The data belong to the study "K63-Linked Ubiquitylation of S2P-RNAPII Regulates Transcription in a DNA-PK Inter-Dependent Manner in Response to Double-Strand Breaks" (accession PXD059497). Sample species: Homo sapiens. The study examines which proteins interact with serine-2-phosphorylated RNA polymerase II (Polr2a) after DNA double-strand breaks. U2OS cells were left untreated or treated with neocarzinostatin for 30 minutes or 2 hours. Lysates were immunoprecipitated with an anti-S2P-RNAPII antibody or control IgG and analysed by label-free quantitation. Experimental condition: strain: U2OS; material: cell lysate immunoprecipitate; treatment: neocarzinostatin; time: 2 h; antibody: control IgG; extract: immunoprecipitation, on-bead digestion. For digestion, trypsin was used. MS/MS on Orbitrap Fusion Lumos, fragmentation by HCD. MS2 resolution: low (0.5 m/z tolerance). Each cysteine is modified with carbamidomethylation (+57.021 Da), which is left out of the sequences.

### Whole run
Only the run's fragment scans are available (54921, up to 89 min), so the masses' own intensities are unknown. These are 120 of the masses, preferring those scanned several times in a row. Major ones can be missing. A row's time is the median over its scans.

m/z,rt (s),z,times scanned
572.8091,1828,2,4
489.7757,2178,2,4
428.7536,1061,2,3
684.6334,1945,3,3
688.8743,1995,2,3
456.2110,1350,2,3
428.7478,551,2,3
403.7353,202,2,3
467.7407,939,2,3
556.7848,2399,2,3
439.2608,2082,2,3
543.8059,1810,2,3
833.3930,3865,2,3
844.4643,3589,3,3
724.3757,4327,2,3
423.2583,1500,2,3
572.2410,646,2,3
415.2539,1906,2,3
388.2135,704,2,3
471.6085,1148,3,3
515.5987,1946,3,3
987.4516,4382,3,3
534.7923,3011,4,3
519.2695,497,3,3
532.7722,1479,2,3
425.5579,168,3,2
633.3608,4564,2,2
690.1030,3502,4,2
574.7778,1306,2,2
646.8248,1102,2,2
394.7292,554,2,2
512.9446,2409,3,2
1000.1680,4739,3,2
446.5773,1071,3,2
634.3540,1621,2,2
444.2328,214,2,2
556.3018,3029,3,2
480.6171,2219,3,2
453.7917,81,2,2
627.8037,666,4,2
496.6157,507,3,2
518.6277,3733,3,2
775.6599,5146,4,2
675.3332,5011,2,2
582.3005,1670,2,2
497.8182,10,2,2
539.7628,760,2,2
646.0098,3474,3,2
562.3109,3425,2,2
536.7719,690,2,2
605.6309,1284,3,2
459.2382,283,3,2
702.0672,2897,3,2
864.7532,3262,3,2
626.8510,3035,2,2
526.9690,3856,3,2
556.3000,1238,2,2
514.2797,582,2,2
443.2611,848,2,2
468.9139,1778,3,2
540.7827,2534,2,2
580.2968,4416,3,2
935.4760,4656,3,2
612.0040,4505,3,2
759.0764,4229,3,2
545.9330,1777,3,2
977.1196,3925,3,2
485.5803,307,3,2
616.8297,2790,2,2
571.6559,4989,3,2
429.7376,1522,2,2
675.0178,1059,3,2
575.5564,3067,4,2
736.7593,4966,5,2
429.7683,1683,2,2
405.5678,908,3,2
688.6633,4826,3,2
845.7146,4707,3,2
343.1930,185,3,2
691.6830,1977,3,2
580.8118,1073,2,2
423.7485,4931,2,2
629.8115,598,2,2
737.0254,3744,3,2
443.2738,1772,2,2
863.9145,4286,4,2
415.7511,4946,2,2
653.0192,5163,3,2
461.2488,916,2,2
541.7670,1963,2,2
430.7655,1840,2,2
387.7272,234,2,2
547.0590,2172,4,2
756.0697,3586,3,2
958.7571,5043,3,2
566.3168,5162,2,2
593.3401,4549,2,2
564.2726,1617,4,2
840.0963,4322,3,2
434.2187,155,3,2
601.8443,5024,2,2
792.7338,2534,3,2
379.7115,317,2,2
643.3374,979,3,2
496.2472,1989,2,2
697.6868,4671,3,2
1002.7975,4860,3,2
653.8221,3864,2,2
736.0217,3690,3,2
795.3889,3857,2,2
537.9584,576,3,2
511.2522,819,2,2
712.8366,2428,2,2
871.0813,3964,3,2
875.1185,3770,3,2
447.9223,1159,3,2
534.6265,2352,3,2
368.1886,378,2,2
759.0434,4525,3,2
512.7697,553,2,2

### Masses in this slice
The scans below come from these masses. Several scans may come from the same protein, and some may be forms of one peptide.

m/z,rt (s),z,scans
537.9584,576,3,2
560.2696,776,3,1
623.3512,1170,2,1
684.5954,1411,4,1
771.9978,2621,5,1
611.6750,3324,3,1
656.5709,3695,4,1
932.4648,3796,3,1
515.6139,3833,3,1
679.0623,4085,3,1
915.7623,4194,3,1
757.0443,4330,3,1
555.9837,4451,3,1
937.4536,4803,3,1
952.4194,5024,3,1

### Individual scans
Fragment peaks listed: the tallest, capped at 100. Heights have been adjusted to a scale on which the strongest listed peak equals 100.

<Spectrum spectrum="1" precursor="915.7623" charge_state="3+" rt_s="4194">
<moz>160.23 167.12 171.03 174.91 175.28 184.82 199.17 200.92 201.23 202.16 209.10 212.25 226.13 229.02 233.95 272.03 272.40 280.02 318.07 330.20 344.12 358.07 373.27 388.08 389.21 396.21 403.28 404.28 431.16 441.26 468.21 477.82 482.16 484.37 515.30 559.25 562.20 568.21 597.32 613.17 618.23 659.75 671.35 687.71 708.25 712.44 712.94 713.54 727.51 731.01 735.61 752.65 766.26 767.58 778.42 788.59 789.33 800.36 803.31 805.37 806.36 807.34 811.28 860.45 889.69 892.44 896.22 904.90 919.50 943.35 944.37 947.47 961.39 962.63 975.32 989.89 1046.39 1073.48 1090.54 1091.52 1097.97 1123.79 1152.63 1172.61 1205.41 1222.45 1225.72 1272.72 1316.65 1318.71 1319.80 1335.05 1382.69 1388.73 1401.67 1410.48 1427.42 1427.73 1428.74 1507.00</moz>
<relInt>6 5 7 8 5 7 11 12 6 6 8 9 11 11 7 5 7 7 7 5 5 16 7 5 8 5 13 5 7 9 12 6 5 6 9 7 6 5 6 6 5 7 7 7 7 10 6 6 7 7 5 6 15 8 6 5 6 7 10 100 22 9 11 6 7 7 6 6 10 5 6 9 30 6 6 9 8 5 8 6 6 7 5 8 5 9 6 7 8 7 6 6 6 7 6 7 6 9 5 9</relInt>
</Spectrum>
Ranked matches:
  SPSPLMVVDNEEEPMEGVPLEQYR, probability 0.99
From: INO80 complex subunit B (INO80B, Q9C086)
Peak annotations:
174.91	y1
272.03	b3
403.28	y6++
482.16	b5
613.17	b6
708.25	y5
712.44	b7
805.37	y6
806.36	y6 iso1
811.28	b8
961.39	y8
1073.48	y9-NH3
1090.54	y9
1091.52	y9 iso1
1318.71	y11
1319.80	y11 iso1
1427.73	b13
1428.74	b13 iso1

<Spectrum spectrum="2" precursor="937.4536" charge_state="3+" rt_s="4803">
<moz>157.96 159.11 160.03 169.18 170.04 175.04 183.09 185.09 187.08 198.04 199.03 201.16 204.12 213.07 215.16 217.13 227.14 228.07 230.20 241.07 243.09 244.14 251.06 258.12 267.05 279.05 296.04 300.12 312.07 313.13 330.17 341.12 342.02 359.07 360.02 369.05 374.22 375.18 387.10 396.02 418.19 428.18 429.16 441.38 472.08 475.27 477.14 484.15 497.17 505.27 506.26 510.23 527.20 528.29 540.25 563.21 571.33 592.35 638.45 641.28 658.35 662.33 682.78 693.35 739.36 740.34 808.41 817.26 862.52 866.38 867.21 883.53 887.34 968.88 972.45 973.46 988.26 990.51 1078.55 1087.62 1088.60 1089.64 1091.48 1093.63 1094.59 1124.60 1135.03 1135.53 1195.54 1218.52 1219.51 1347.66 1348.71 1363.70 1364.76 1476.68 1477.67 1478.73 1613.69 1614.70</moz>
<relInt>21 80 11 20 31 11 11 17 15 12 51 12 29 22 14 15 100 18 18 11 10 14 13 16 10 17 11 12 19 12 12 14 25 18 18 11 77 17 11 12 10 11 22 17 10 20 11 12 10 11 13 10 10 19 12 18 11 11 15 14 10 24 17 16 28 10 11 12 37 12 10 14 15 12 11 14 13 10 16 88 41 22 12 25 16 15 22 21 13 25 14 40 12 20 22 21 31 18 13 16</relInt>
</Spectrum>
Ranked matches:
  WAPEFMIDTLENPAAHTFTYTGLGK, probability 0.99
From: Mediator of RNA polymerase II transcription subunit 12 (MED12, Q93074)
Peak annotations:
159.11	immonium W
187.08	y2-NH3
204.12	y2
230.20	a2
258.12	b2
374.22	y4
375.18	y4 iso1
475.27	y5
484.15	b4
638.45	y6
739.36	y7
740.34	y7 iso1
808.41	b14++
972.45	b8-H2O
990.51	b8
1091.48	b9
1124.60	y10
1195.54	y11
1363.70	y13
1477.67	y14
1478.73	y14 iso1

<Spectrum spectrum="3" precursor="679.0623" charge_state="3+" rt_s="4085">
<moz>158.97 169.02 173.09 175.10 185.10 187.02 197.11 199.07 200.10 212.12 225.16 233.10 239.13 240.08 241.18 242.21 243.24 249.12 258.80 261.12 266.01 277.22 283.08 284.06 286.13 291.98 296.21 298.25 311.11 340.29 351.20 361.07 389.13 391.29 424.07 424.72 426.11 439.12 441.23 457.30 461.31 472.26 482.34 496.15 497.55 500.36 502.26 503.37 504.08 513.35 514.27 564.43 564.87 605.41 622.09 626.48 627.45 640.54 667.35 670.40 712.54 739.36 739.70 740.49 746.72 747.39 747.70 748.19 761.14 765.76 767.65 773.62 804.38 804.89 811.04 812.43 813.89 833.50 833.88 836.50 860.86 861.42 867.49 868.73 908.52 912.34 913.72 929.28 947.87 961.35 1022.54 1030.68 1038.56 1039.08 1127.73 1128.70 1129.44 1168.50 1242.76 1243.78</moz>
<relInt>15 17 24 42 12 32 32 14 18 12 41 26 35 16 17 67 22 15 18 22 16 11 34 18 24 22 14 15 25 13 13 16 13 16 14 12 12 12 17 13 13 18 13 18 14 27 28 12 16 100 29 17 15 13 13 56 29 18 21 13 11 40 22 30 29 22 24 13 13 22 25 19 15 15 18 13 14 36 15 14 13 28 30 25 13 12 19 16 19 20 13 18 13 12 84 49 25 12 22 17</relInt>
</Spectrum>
Ranked matches:
  LQKFYIDPYKLLPLQR, probability 0.99
From: H/ACA ribonucleoprotein complex subunit 1 (GAR1, Q9NY12)
Peak annotations:
175.10	y1
225.16	b2-NH3
242.21	b2
500.36	b4-NH3
513.35	y4
514.27	y4 iso1
564.43	y9++
622.09	y10++
626.48	y5
627.45	y5 iso1
739.36	y6
833.50	y13++
867.49	y7 or b14++
908.52	b7
1030.68	y8
1127.73	y9
1128.70	y9 iso1
1242.76	y10
1243.78	y10 iso1

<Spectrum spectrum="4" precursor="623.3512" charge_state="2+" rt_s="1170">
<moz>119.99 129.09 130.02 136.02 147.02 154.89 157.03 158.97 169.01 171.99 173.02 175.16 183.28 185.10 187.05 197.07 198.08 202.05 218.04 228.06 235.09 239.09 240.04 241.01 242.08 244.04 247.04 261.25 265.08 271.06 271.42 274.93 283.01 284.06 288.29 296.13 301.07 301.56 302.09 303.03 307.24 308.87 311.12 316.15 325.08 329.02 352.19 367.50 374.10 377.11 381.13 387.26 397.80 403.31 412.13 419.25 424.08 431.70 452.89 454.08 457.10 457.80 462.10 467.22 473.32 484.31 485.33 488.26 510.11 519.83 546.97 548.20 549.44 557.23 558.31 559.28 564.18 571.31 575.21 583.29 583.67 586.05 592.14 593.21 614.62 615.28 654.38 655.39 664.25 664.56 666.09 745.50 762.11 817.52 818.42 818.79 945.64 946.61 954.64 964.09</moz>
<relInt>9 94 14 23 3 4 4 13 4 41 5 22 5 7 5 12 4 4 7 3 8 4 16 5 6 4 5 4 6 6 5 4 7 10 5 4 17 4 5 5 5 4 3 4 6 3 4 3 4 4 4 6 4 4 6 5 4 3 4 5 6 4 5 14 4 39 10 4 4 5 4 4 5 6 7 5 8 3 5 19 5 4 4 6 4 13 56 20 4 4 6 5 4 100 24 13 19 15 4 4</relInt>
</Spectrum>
Ranked matches:
  NGEKYAVPVLR, probability 0.99
From: Protein disulfide-isomerase A5 (PDIA5, Q14554)
Peak annotations:
136.02	immonium Y
171.99	b2
175.16	y1
283.01	b3-H2O
284.06	b3-NH3
288.29	y2
301.07	b3
387.26	y3
412.13	b4-NH3
467.22	y4-NH3
484.31	y4
485.33	y4 iso1
575.21	b5-NH3
583.29	y5
592.14	b5
615.28	prec-NH3++
654.38	y6
655.39	y6 iso1
817.52	y7
818.42	y7 iso1
945.64	y8
946.61	y8 iso1

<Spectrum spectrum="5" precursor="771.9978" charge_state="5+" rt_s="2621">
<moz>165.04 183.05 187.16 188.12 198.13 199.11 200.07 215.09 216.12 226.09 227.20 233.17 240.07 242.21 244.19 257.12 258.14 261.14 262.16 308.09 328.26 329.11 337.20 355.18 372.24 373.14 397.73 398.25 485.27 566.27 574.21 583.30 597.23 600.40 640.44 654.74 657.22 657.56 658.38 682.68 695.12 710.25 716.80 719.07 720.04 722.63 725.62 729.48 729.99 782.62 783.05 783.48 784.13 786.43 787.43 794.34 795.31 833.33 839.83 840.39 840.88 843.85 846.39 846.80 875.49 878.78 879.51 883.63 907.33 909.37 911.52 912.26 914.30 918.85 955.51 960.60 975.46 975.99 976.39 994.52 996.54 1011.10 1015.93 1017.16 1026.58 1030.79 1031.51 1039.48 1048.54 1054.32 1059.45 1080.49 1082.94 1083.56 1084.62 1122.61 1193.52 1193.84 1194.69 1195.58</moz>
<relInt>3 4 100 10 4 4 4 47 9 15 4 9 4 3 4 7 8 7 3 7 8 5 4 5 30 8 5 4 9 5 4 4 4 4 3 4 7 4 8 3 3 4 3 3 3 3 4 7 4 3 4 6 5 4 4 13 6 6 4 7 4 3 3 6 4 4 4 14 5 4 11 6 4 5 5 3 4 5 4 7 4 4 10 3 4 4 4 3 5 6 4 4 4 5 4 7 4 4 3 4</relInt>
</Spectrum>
Ranked matches:
  TIIFCETKKEAQELSQNSAIKQDAQSLHGDIPQK, probability 0.99
From: Nucleolar RNA helicase 2 (DDX21, Q9NR30)
Peak annotations:
187.16	a2
215.09	b2
257.12	y2-H2O
258.14	y2-NH3
328.26	b3
355.18	y3-NH3
372.24	y3
373.14	y3 iso1
485.27	y4
583.30	y5-NH3
600.40	y5
794.34	y7
795.31	y7 iso1
994.52	y9
1039.48	y19++
1122.61	y10
1193.52	y11

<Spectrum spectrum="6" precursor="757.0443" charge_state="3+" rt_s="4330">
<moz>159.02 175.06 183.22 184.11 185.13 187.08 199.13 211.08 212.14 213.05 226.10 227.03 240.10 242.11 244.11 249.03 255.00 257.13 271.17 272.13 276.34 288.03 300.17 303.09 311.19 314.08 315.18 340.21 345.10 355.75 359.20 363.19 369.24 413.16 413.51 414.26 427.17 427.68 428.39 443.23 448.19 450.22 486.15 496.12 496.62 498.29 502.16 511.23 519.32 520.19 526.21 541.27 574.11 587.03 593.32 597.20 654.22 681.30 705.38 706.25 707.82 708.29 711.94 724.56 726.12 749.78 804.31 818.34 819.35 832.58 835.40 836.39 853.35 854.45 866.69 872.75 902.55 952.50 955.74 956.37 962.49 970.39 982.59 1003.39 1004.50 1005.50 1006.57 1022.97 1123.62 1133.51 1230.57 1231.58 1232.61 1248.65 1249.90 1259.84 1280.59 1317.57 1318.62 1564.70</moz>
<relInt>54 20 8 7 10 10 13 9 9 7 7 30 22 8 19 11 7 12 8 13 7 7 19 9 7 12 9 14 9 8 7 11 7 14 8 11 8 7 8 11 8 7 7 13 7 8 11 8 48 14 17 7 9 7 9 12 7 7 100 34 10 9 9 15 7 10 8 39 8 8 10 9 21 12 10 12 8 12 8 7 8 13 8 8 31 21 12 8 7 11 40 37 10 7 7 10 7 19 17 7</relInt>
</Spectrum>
Ranked matches:
  DKNPAAQQVSPEWIWACIR, probability 0.99
From: DNA ligase 3 (LIG3, P49916)
Peak annotations:
159.02	immonium W
175.06	y1
226.10	b2-H2O
227.03	b2-NH3
244.11	b2
271.17	y2-NH3
288.03	y2
340.21	b3-H2O
363.19	b7++
448.19	y3
502.16	y4-NH3
511.23	b10-H2O++
519.32	y4
526.21	b5
597.20	b6
705.38	y5
706.25	y5 iso1
708.29	b7-NH3
818.34	y6
819.35	y6 iso1
835.40	b8-H2O
853.35	b8
854.45	b8 iso1
872.75	y14++
902.55	b16-H2O++
952.50	b9
956.37	y16++
982.59	b17-H2O++
1004.50	y7
1005.50	y7 iso1
1133.51	y8
1230.57	y9
1231.58	y9 iso1
1317.57	y10
1318.62	y10 iso1
1564.70	b14

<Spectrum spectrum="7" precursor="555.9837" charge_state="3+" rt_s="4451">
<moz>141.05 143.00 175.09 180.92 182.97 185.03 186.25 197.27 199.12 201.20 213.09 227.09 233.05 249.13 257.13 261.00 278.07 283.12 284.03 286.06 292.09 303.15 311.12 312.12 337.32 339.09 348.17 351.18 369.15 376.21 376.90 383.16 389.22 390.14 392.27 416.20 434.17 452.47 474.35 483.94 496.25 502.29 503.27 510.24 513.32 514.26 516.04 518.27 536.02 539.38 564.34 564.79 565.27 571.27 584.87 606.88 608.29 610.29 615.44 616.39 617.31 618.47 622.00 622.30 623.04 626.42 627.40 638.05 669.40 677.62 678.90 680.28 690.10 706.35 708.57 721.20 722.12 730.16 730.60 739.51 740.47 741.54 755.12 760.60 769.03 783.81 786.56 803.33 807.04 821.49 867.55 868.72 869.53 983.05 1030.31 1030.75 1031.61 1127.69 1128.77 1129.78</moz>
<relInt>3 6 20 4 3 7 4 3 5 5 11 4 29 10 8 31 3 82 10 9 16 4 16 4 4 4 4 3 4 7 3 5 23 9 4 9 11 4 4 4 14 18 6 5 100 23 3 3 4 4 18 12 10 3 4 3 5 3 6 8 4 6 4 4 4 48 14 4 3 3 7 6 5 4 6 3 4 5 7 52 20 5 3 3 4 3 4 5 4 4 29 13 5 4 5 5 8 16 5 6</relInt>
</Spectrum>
Compared with scan 3, this peptide measures about 369.24 Da lighter. Shared peaks include scan 3's y1, y4, y5, y6, y9, y9++ and y10++. Moved by the same mass: that scan's b7 to 539.38 (b4 here).
Ranked matches:
  FYIDPYKLLPLQR, probability 0.99
From: H/ACA ribonucleoprotein complex subunit 1 (GAR1, Q9NY12)
Peak annotations:
175.09	y1
257.13	y4++
283.12	a2
286.06	y2-NH3
303.15	y2
311.12	b2
416.20	y3
434.17	y7++
496.25	y4-NH3
513.32	y4
514.26	y4 iso1
539.38	b4
564.34	y9++
622.00	y10++
626.42	y5
627.40	y5 iso1
739.51	y6
740.47	y6 iso1
867.55	y7
868.72	y7 iso1
1127.69	y9
1128.77	y9 iso1

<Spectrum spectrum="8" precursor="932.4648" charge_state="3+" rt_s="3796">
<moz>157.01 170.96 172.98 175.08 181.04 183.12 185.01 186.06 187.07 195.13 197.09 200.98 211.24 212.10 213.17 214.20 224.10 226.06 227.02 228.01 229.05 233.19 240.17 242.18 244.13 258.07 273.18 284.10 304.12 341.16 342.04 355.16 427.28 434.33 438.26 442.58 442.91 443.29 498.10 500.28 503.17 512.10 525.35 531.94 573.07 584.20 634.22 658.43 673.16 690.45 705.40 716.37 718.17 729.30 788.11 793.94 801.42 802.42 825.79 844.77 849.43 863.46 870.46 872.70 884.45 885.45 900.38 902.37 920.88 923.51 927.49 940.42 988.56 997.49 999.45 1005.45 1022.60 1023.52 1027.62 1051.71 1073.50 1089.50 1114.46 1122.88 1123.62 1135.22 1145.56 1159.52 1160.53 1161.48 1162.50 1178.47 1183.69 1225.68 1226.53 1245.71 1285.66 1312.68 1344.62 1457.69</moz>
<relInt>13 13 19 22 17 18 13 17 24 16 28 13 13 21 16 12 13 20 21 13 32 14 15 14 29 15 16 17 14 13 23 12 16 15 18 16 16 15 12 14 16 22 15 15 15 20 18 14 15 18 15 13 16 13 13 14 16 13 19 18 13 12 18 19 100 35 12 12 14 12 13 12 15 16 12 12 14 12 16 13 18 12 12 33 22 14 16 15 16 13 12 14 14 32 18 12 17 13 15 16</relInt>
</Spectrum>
Ranked matches:
  ENLTGINSTVEEPVSPMLPPSAVEER, probability 0.90
From: RE1-silencing transcription factor (REST, Q13127)
Peak annotations:
175.08	y1
244.13	b2
304.12	y2
442.91	y8++
690.45	y6
801.42	a8
884.45	y8
885.45	y8 iso1
997.49	y9
1027.62	y19++
1225.68	y11
1226.53	y11 iso1
1312.68	y12

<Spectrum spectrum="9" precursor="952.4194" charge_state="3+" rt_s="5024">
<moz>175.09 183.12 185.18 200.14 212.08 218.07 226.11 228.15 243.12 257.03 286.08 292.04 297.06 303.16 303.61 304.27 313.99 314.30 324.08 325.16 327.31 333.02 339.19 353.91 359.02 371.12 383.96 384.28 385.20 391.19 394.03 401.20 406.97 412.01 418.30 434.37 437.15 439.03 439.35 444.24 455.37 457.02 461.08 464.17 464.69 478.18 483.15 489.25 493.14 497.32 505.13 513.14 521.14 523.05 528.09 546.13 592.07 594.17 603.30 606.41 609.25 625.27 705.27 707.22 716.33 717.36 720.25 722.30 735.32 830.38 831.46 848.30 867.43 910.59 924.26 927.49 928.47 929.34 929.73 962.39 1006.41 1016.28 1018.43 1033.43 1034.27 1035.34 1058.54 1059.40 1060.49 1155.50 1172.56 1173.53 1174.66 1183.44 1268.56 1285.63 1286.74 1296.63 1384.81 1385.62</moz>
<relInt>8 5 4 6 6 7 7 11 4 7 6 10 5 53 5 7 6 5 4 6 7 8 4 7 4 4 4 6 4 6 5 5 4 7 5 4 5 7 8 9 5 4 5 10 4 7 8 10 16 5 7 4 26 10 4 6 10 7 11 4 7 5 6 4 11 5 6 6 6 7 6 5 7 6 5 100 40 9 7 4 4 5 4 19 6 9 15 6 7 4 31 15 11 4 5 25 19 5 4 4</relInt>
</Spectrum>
Ranked matches: no confident match

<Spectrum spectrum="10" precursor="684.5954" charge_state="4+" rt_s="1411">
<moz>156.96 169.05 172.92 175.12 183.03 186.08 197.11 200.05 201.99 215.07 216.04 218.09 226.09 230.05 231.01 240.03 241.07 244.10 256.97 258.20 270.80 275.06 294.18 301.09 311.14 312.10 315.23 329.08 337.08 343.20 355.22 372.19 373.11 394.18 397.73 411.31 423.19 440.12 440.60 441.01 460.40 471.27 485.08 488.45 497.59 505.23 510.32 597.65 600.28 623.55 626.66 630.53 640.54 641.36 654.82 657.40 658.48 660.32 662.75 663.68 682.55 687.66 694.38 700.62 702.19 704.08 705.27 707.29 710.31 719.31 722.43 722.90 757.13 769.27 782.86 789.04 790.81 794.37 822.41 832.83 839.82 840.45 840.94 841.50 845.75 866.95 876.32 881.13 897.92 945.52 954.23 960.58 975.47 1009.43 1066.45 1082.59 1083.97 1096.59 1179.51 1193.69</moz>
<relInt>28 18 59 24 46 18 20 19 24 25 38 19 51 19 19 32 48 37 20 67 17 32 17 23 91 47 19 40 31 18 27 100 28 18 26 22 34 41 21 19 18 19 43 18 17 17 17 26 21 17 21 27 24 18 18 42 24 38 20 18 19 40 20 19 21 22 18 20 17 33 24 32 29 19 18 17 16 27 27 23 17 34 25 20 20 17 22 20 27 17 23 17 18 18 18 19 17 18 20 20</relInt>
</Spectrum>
Compared with scan 5, the neutral mass is about 1120.60 Da lighter. Shared peaks include scan 5's y3, y4, y5, y7 and y11.
Ranked matches:
  EAQELSQNSAIKQDAQSLHGDIPQK, probability 0.99
From: Nucleolar RNA helicase 2 (DDX21, Q9NR30)
Peak annotations:
172.92	a2
183.03	b2-H2O
275.06	y2
311.14	b3-H2O
329.08	b3
372.19	y3
373.11	y3 iso1
440.12	b4-H2O
485.08	y4
600.28	y5
654.82	y12++
657.40	y6
719.31	y13++
769.27	b7-NH3
782.86	y14++
794.37	y7
975.47	y18++
1193.69	y11

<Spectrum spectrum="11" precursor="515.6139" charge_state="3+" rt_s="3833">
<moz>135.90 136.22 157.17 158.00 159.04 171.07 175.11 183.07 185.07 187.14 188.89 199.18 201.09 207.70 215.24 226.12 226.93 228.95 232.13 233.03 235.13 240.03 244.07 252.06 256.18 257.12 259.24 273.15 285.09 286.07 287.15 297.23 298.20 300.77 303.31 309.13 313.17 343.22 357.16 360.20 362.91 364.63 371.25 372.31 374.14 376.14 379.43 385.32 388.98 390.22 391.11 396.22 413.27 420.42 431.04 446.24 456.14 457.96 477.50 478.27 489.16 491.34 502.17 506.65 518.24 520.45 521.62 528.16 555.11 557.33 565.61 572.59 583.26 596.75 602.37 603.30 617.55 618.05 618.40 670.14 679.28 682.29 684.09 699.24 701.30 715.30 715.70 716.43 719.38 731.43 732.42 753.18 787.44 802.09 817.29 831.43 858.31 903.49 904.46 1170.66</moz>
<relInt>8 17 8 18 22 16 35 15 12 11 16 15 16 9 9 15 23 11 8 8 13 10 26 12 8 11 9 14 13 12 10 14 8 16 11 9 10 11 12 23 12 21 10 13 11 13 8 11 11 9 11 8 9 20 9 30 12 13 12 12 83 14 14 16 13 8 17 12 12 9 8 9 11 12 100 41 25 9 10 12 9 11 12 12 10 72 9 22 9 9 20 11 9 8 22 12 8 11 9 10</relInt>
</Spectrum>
Ranked matches:
  MGWKDIVLLEQGR, probability 0.99
From: Pyruvate dehydrogenase phosphatase regulatory subunit, mitochondrial (PDPR, Q8NCN5)
Peak annotations:
159.04	immonium W
175.11	y1
188.89	b2
232.13	y2
357.16	b3-H2O or b6-H2O++
360.20	y3
489.16	y4
602.37	y5
603.30	y5 iso1
715.30	y6
731.43	b6
1170.66	y10

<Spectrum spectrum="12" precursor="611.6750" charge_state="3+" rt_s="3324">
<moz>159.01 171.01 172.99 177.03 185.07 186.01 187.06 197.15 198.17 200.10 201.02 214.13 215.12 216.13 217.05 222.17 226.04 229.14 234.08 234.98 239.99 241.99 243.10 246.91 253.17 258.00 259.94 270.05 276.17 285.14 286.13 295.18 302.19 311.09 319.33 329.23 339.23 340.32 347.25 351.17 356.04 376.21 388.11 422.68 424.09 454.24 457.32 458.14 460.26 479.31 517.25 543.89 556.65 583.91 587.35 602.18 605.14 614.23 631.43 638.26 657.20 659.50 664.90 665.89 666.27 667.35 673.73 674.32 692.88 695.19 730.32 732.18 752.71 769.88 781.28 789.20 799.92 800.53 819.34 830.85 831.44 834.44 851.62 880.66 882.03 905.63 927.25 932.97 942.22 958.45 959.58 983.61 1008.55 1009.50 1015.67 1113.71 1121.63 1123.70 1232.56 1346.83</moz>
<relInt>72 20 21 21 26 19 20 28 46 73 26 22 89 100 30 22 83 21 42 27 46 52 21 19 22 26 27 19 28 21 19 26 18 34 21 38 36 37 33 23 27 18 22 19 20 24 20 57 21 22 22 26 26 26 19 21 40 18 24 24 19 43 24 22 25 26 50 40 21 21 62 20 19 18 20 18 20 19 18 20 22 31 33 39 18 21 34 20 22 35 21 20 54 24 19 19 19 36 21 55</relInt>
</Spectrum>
Ranked matches:
  SATNLPQLKELYQLSK, probability 0.99
From: DNA ligase 3 (LIG3, P49916)
Peak annotations:
159.01	b2
234.08	y2
347.25	y3
376.21	y6++
638.26	y5
673.73	y11++
730.32	y12++
800.53	b14++
880.66	y7
1008.55	y8
1009.50	y8 iso1
1121.63	y9
1346.83	y11

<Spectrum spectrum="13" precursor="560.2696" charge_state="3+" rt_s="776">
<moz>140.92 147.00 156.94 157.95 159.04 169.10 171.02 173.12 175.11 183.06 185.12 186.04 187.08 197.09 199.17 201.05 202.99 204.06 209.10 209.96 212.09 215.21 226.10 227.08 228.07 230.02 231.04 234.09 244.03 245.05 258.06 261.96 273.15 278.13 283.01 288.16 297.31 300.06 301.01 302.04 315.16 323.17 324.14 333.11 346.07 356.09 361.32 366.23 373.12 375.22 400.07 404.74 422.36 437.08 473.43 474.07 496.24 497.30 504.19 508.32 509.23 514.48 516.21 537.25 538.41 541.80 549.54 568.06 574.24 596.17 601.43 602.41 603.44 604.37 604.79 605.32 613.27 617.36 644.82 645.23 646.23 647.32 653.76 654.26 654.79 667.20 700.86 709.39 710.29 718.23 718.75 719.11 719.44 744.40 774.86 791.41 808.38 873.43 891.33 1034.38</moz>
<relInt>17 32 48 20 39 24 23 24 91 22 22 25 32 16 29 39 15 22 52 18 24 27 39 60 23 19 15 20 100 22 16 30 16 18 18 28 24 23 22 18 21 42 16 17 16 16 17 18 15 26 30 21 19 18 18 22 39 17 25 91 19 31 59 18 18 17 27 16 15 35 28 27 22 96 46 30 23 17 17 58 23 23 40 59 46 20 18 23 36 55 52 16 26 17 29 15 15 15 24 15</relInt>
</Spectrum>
Ranked matches:
  DQEVAGRDYHFVSR, probability 0.99
From: Protein PALS1 (PALS1, Q8N3R9)
Peak annotations:
175.11	y1
226.10	b2-H2O
244.03	b2
261.96	y2
323.17	y5++
356.09	b3-NH3
361.32	y3
373.12	b3
508.32	y4
509.23	y4 iso1
604.37	y10++
645.23	y5
646.23	y5 iso1
654.26	y11++
709.39	b12++ or y12-H2O++
718.23	y12++
808.38	y6
1034.38	b9

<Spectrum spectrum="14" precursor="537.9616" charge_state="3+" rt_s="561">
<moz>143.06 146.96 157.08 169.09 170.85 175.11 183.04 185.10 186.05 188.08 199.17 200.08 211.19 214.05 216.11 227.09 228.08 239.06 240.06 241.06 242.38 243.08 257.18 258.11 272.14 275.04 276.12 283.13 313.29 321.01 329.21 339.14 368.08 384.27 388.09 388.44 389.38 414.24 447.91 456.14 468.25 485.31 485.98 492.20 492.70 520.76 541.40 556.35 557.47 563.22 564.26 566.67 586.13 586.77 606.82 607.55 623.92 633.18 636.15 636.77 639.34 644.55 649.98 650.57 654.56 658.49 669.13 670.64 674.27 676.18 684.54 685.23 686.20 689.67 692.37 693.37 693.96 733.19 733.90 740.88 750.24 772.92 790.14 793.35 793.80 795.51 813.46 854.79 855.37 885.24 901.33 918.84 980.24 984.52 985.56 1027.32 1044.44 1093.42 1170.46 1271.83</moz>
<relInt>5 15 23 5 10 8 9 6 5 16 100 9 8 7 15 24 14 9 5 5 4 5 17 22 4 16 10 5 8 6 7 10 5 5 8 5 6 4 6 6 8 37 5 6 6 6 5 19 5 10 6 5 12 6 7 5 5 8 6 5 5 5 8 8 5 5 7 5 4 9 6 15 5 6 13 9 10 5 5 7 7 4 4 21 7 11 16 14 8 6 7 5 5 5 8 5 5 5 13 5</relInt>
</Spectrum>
Ranked matches:
  LLNTGEGNKEAPLQK, probability 0.99
From: RE1-silencing transcription factor (REST, Q13127)
Peak annotations:
146.96	y1
199.17	a2
227.09	b2
243.08	y4++
258.11	y2-NH3
275.04	y2
388.09	y3
485.31	y4
492.70	y9++
556.35	y5
557.47	y5 iso1
586.13	y11++
685.23	y6 or b7
813.46	y7
984.52	y9
1170.46	y11

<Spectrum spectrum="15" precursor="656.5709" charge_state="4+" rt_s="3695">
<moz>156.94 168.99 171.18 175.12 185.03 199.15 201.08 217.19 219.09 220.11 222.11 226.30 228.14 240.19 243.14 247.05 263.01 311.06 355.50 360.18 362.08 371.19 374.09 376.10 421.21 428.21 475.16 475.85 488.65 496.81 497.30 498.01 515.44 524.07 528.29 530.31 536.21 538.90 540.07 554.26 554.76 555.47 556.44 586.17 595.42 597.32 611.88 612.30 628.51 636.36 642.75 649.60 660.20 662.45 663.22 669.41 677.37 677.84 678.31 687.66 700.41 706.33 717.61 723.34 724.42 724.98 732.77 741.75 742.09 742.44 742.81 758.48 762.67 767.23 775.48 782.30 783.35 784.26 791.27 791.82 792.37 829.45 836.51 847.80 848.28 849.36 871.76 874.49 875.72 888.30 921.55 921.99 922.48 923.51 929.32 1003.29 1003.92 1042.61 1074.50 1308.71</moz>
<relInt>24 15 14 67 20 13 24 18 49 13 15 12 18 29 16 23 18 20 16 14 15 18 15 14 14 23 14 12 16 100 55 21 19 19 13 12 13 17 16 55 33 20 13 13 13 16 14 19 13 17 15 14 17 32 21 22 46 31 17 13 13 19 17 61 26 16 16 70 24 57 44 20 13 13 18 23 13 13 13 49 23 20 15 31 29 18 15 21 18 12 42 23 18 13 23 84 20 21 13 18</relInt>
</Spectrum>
Ranked matches:
  VFDEKYFLVEMDDLRPENHAR, probability 0.99
From: Scm-like with four MBT domains protein 1 (SFMBT1, Q9UHJ3)
Peak annotations:
175.12	y1
219.09	a2
228.14	y2-H2O
247.05	b2
362.08	b3
496.81	y8++
497.30	y4
554.26	y9++
611.88	y10++
677.37	y11++
723.34	y6
724.42	y6 iso1
741.75	y12++
782.30	b6
783.35	b6 iso1
791.82	y13++
847.80	y14++
921.55	y15++
929.32	b7
1003.29	y16++
1042.61	b8

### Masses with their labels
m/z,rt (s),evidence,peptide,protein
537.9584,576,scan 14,LLNTGEGNKEAPLQK,REST
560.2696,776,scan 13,DQEVAGRDYHFVSR,PALS1
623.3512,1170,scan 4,NGEKYAVPVLR,PDIA5
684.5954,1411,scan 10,EAQELSQNSAIKQDAQSLHGDIPQK,DDX21
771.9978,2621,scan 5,TIIFCETKKEAQELSQNSAIKQDAQSLHGDIPQK,DDX21
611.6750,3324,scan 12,SATNLPQLKELYQLSK,LIG3
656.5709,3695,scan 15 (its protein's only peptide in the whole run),VFDEKYFLVEMDDLRPENHAR,SFMBT1 (rests on one peptide)
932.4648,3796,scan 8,ENLTGINSTVEEPVSPMLPPSAVEER,REST
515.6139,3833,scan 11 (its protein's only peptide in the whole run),MGWKDIVLLEQGR,PDPR (rests on one peptide)
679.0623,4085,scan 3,LQKFYIDPYKLLPLQR,GAR1
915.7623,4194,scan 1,SPSPLMVVDNEEEPMEGVPLEQYR,INO80B
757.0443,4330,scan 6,DKNPAAQQVSPEWIWACIR,LIG3
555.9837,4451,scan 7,FYIDPYKLLPLQR,GAR1
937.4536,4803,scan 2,WAPEFMIDTLENPAAHTFTYTGLGK,MED12
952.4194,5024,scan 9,unlabelled,-

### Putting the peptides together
- Scans 3 and 7: 2 peptides of H/ACA ribonucleoprotein complex subunit 1 (GAR1, Q9NY12). These scans cover residues 141-156 of its 217 residues.
- Scans 5 and 10: 2 peptides of Nucleolar RNA helicase 2 (DDX21, Q9NR30). These scans cover residues 441-474 of its 783 residues.
- Scans 6 and 12: 2 peptides of DNA ligase 3 (LIG3, P49916). These scans cover residues 818-833 and 983-1001 of its 1009 residues.
- Scans 8 and 14: 2 peptides of RE1-silencing transcription factor (REST, Q13127). These scans cover residues 882-896 and 957-982 of its 1097 residues.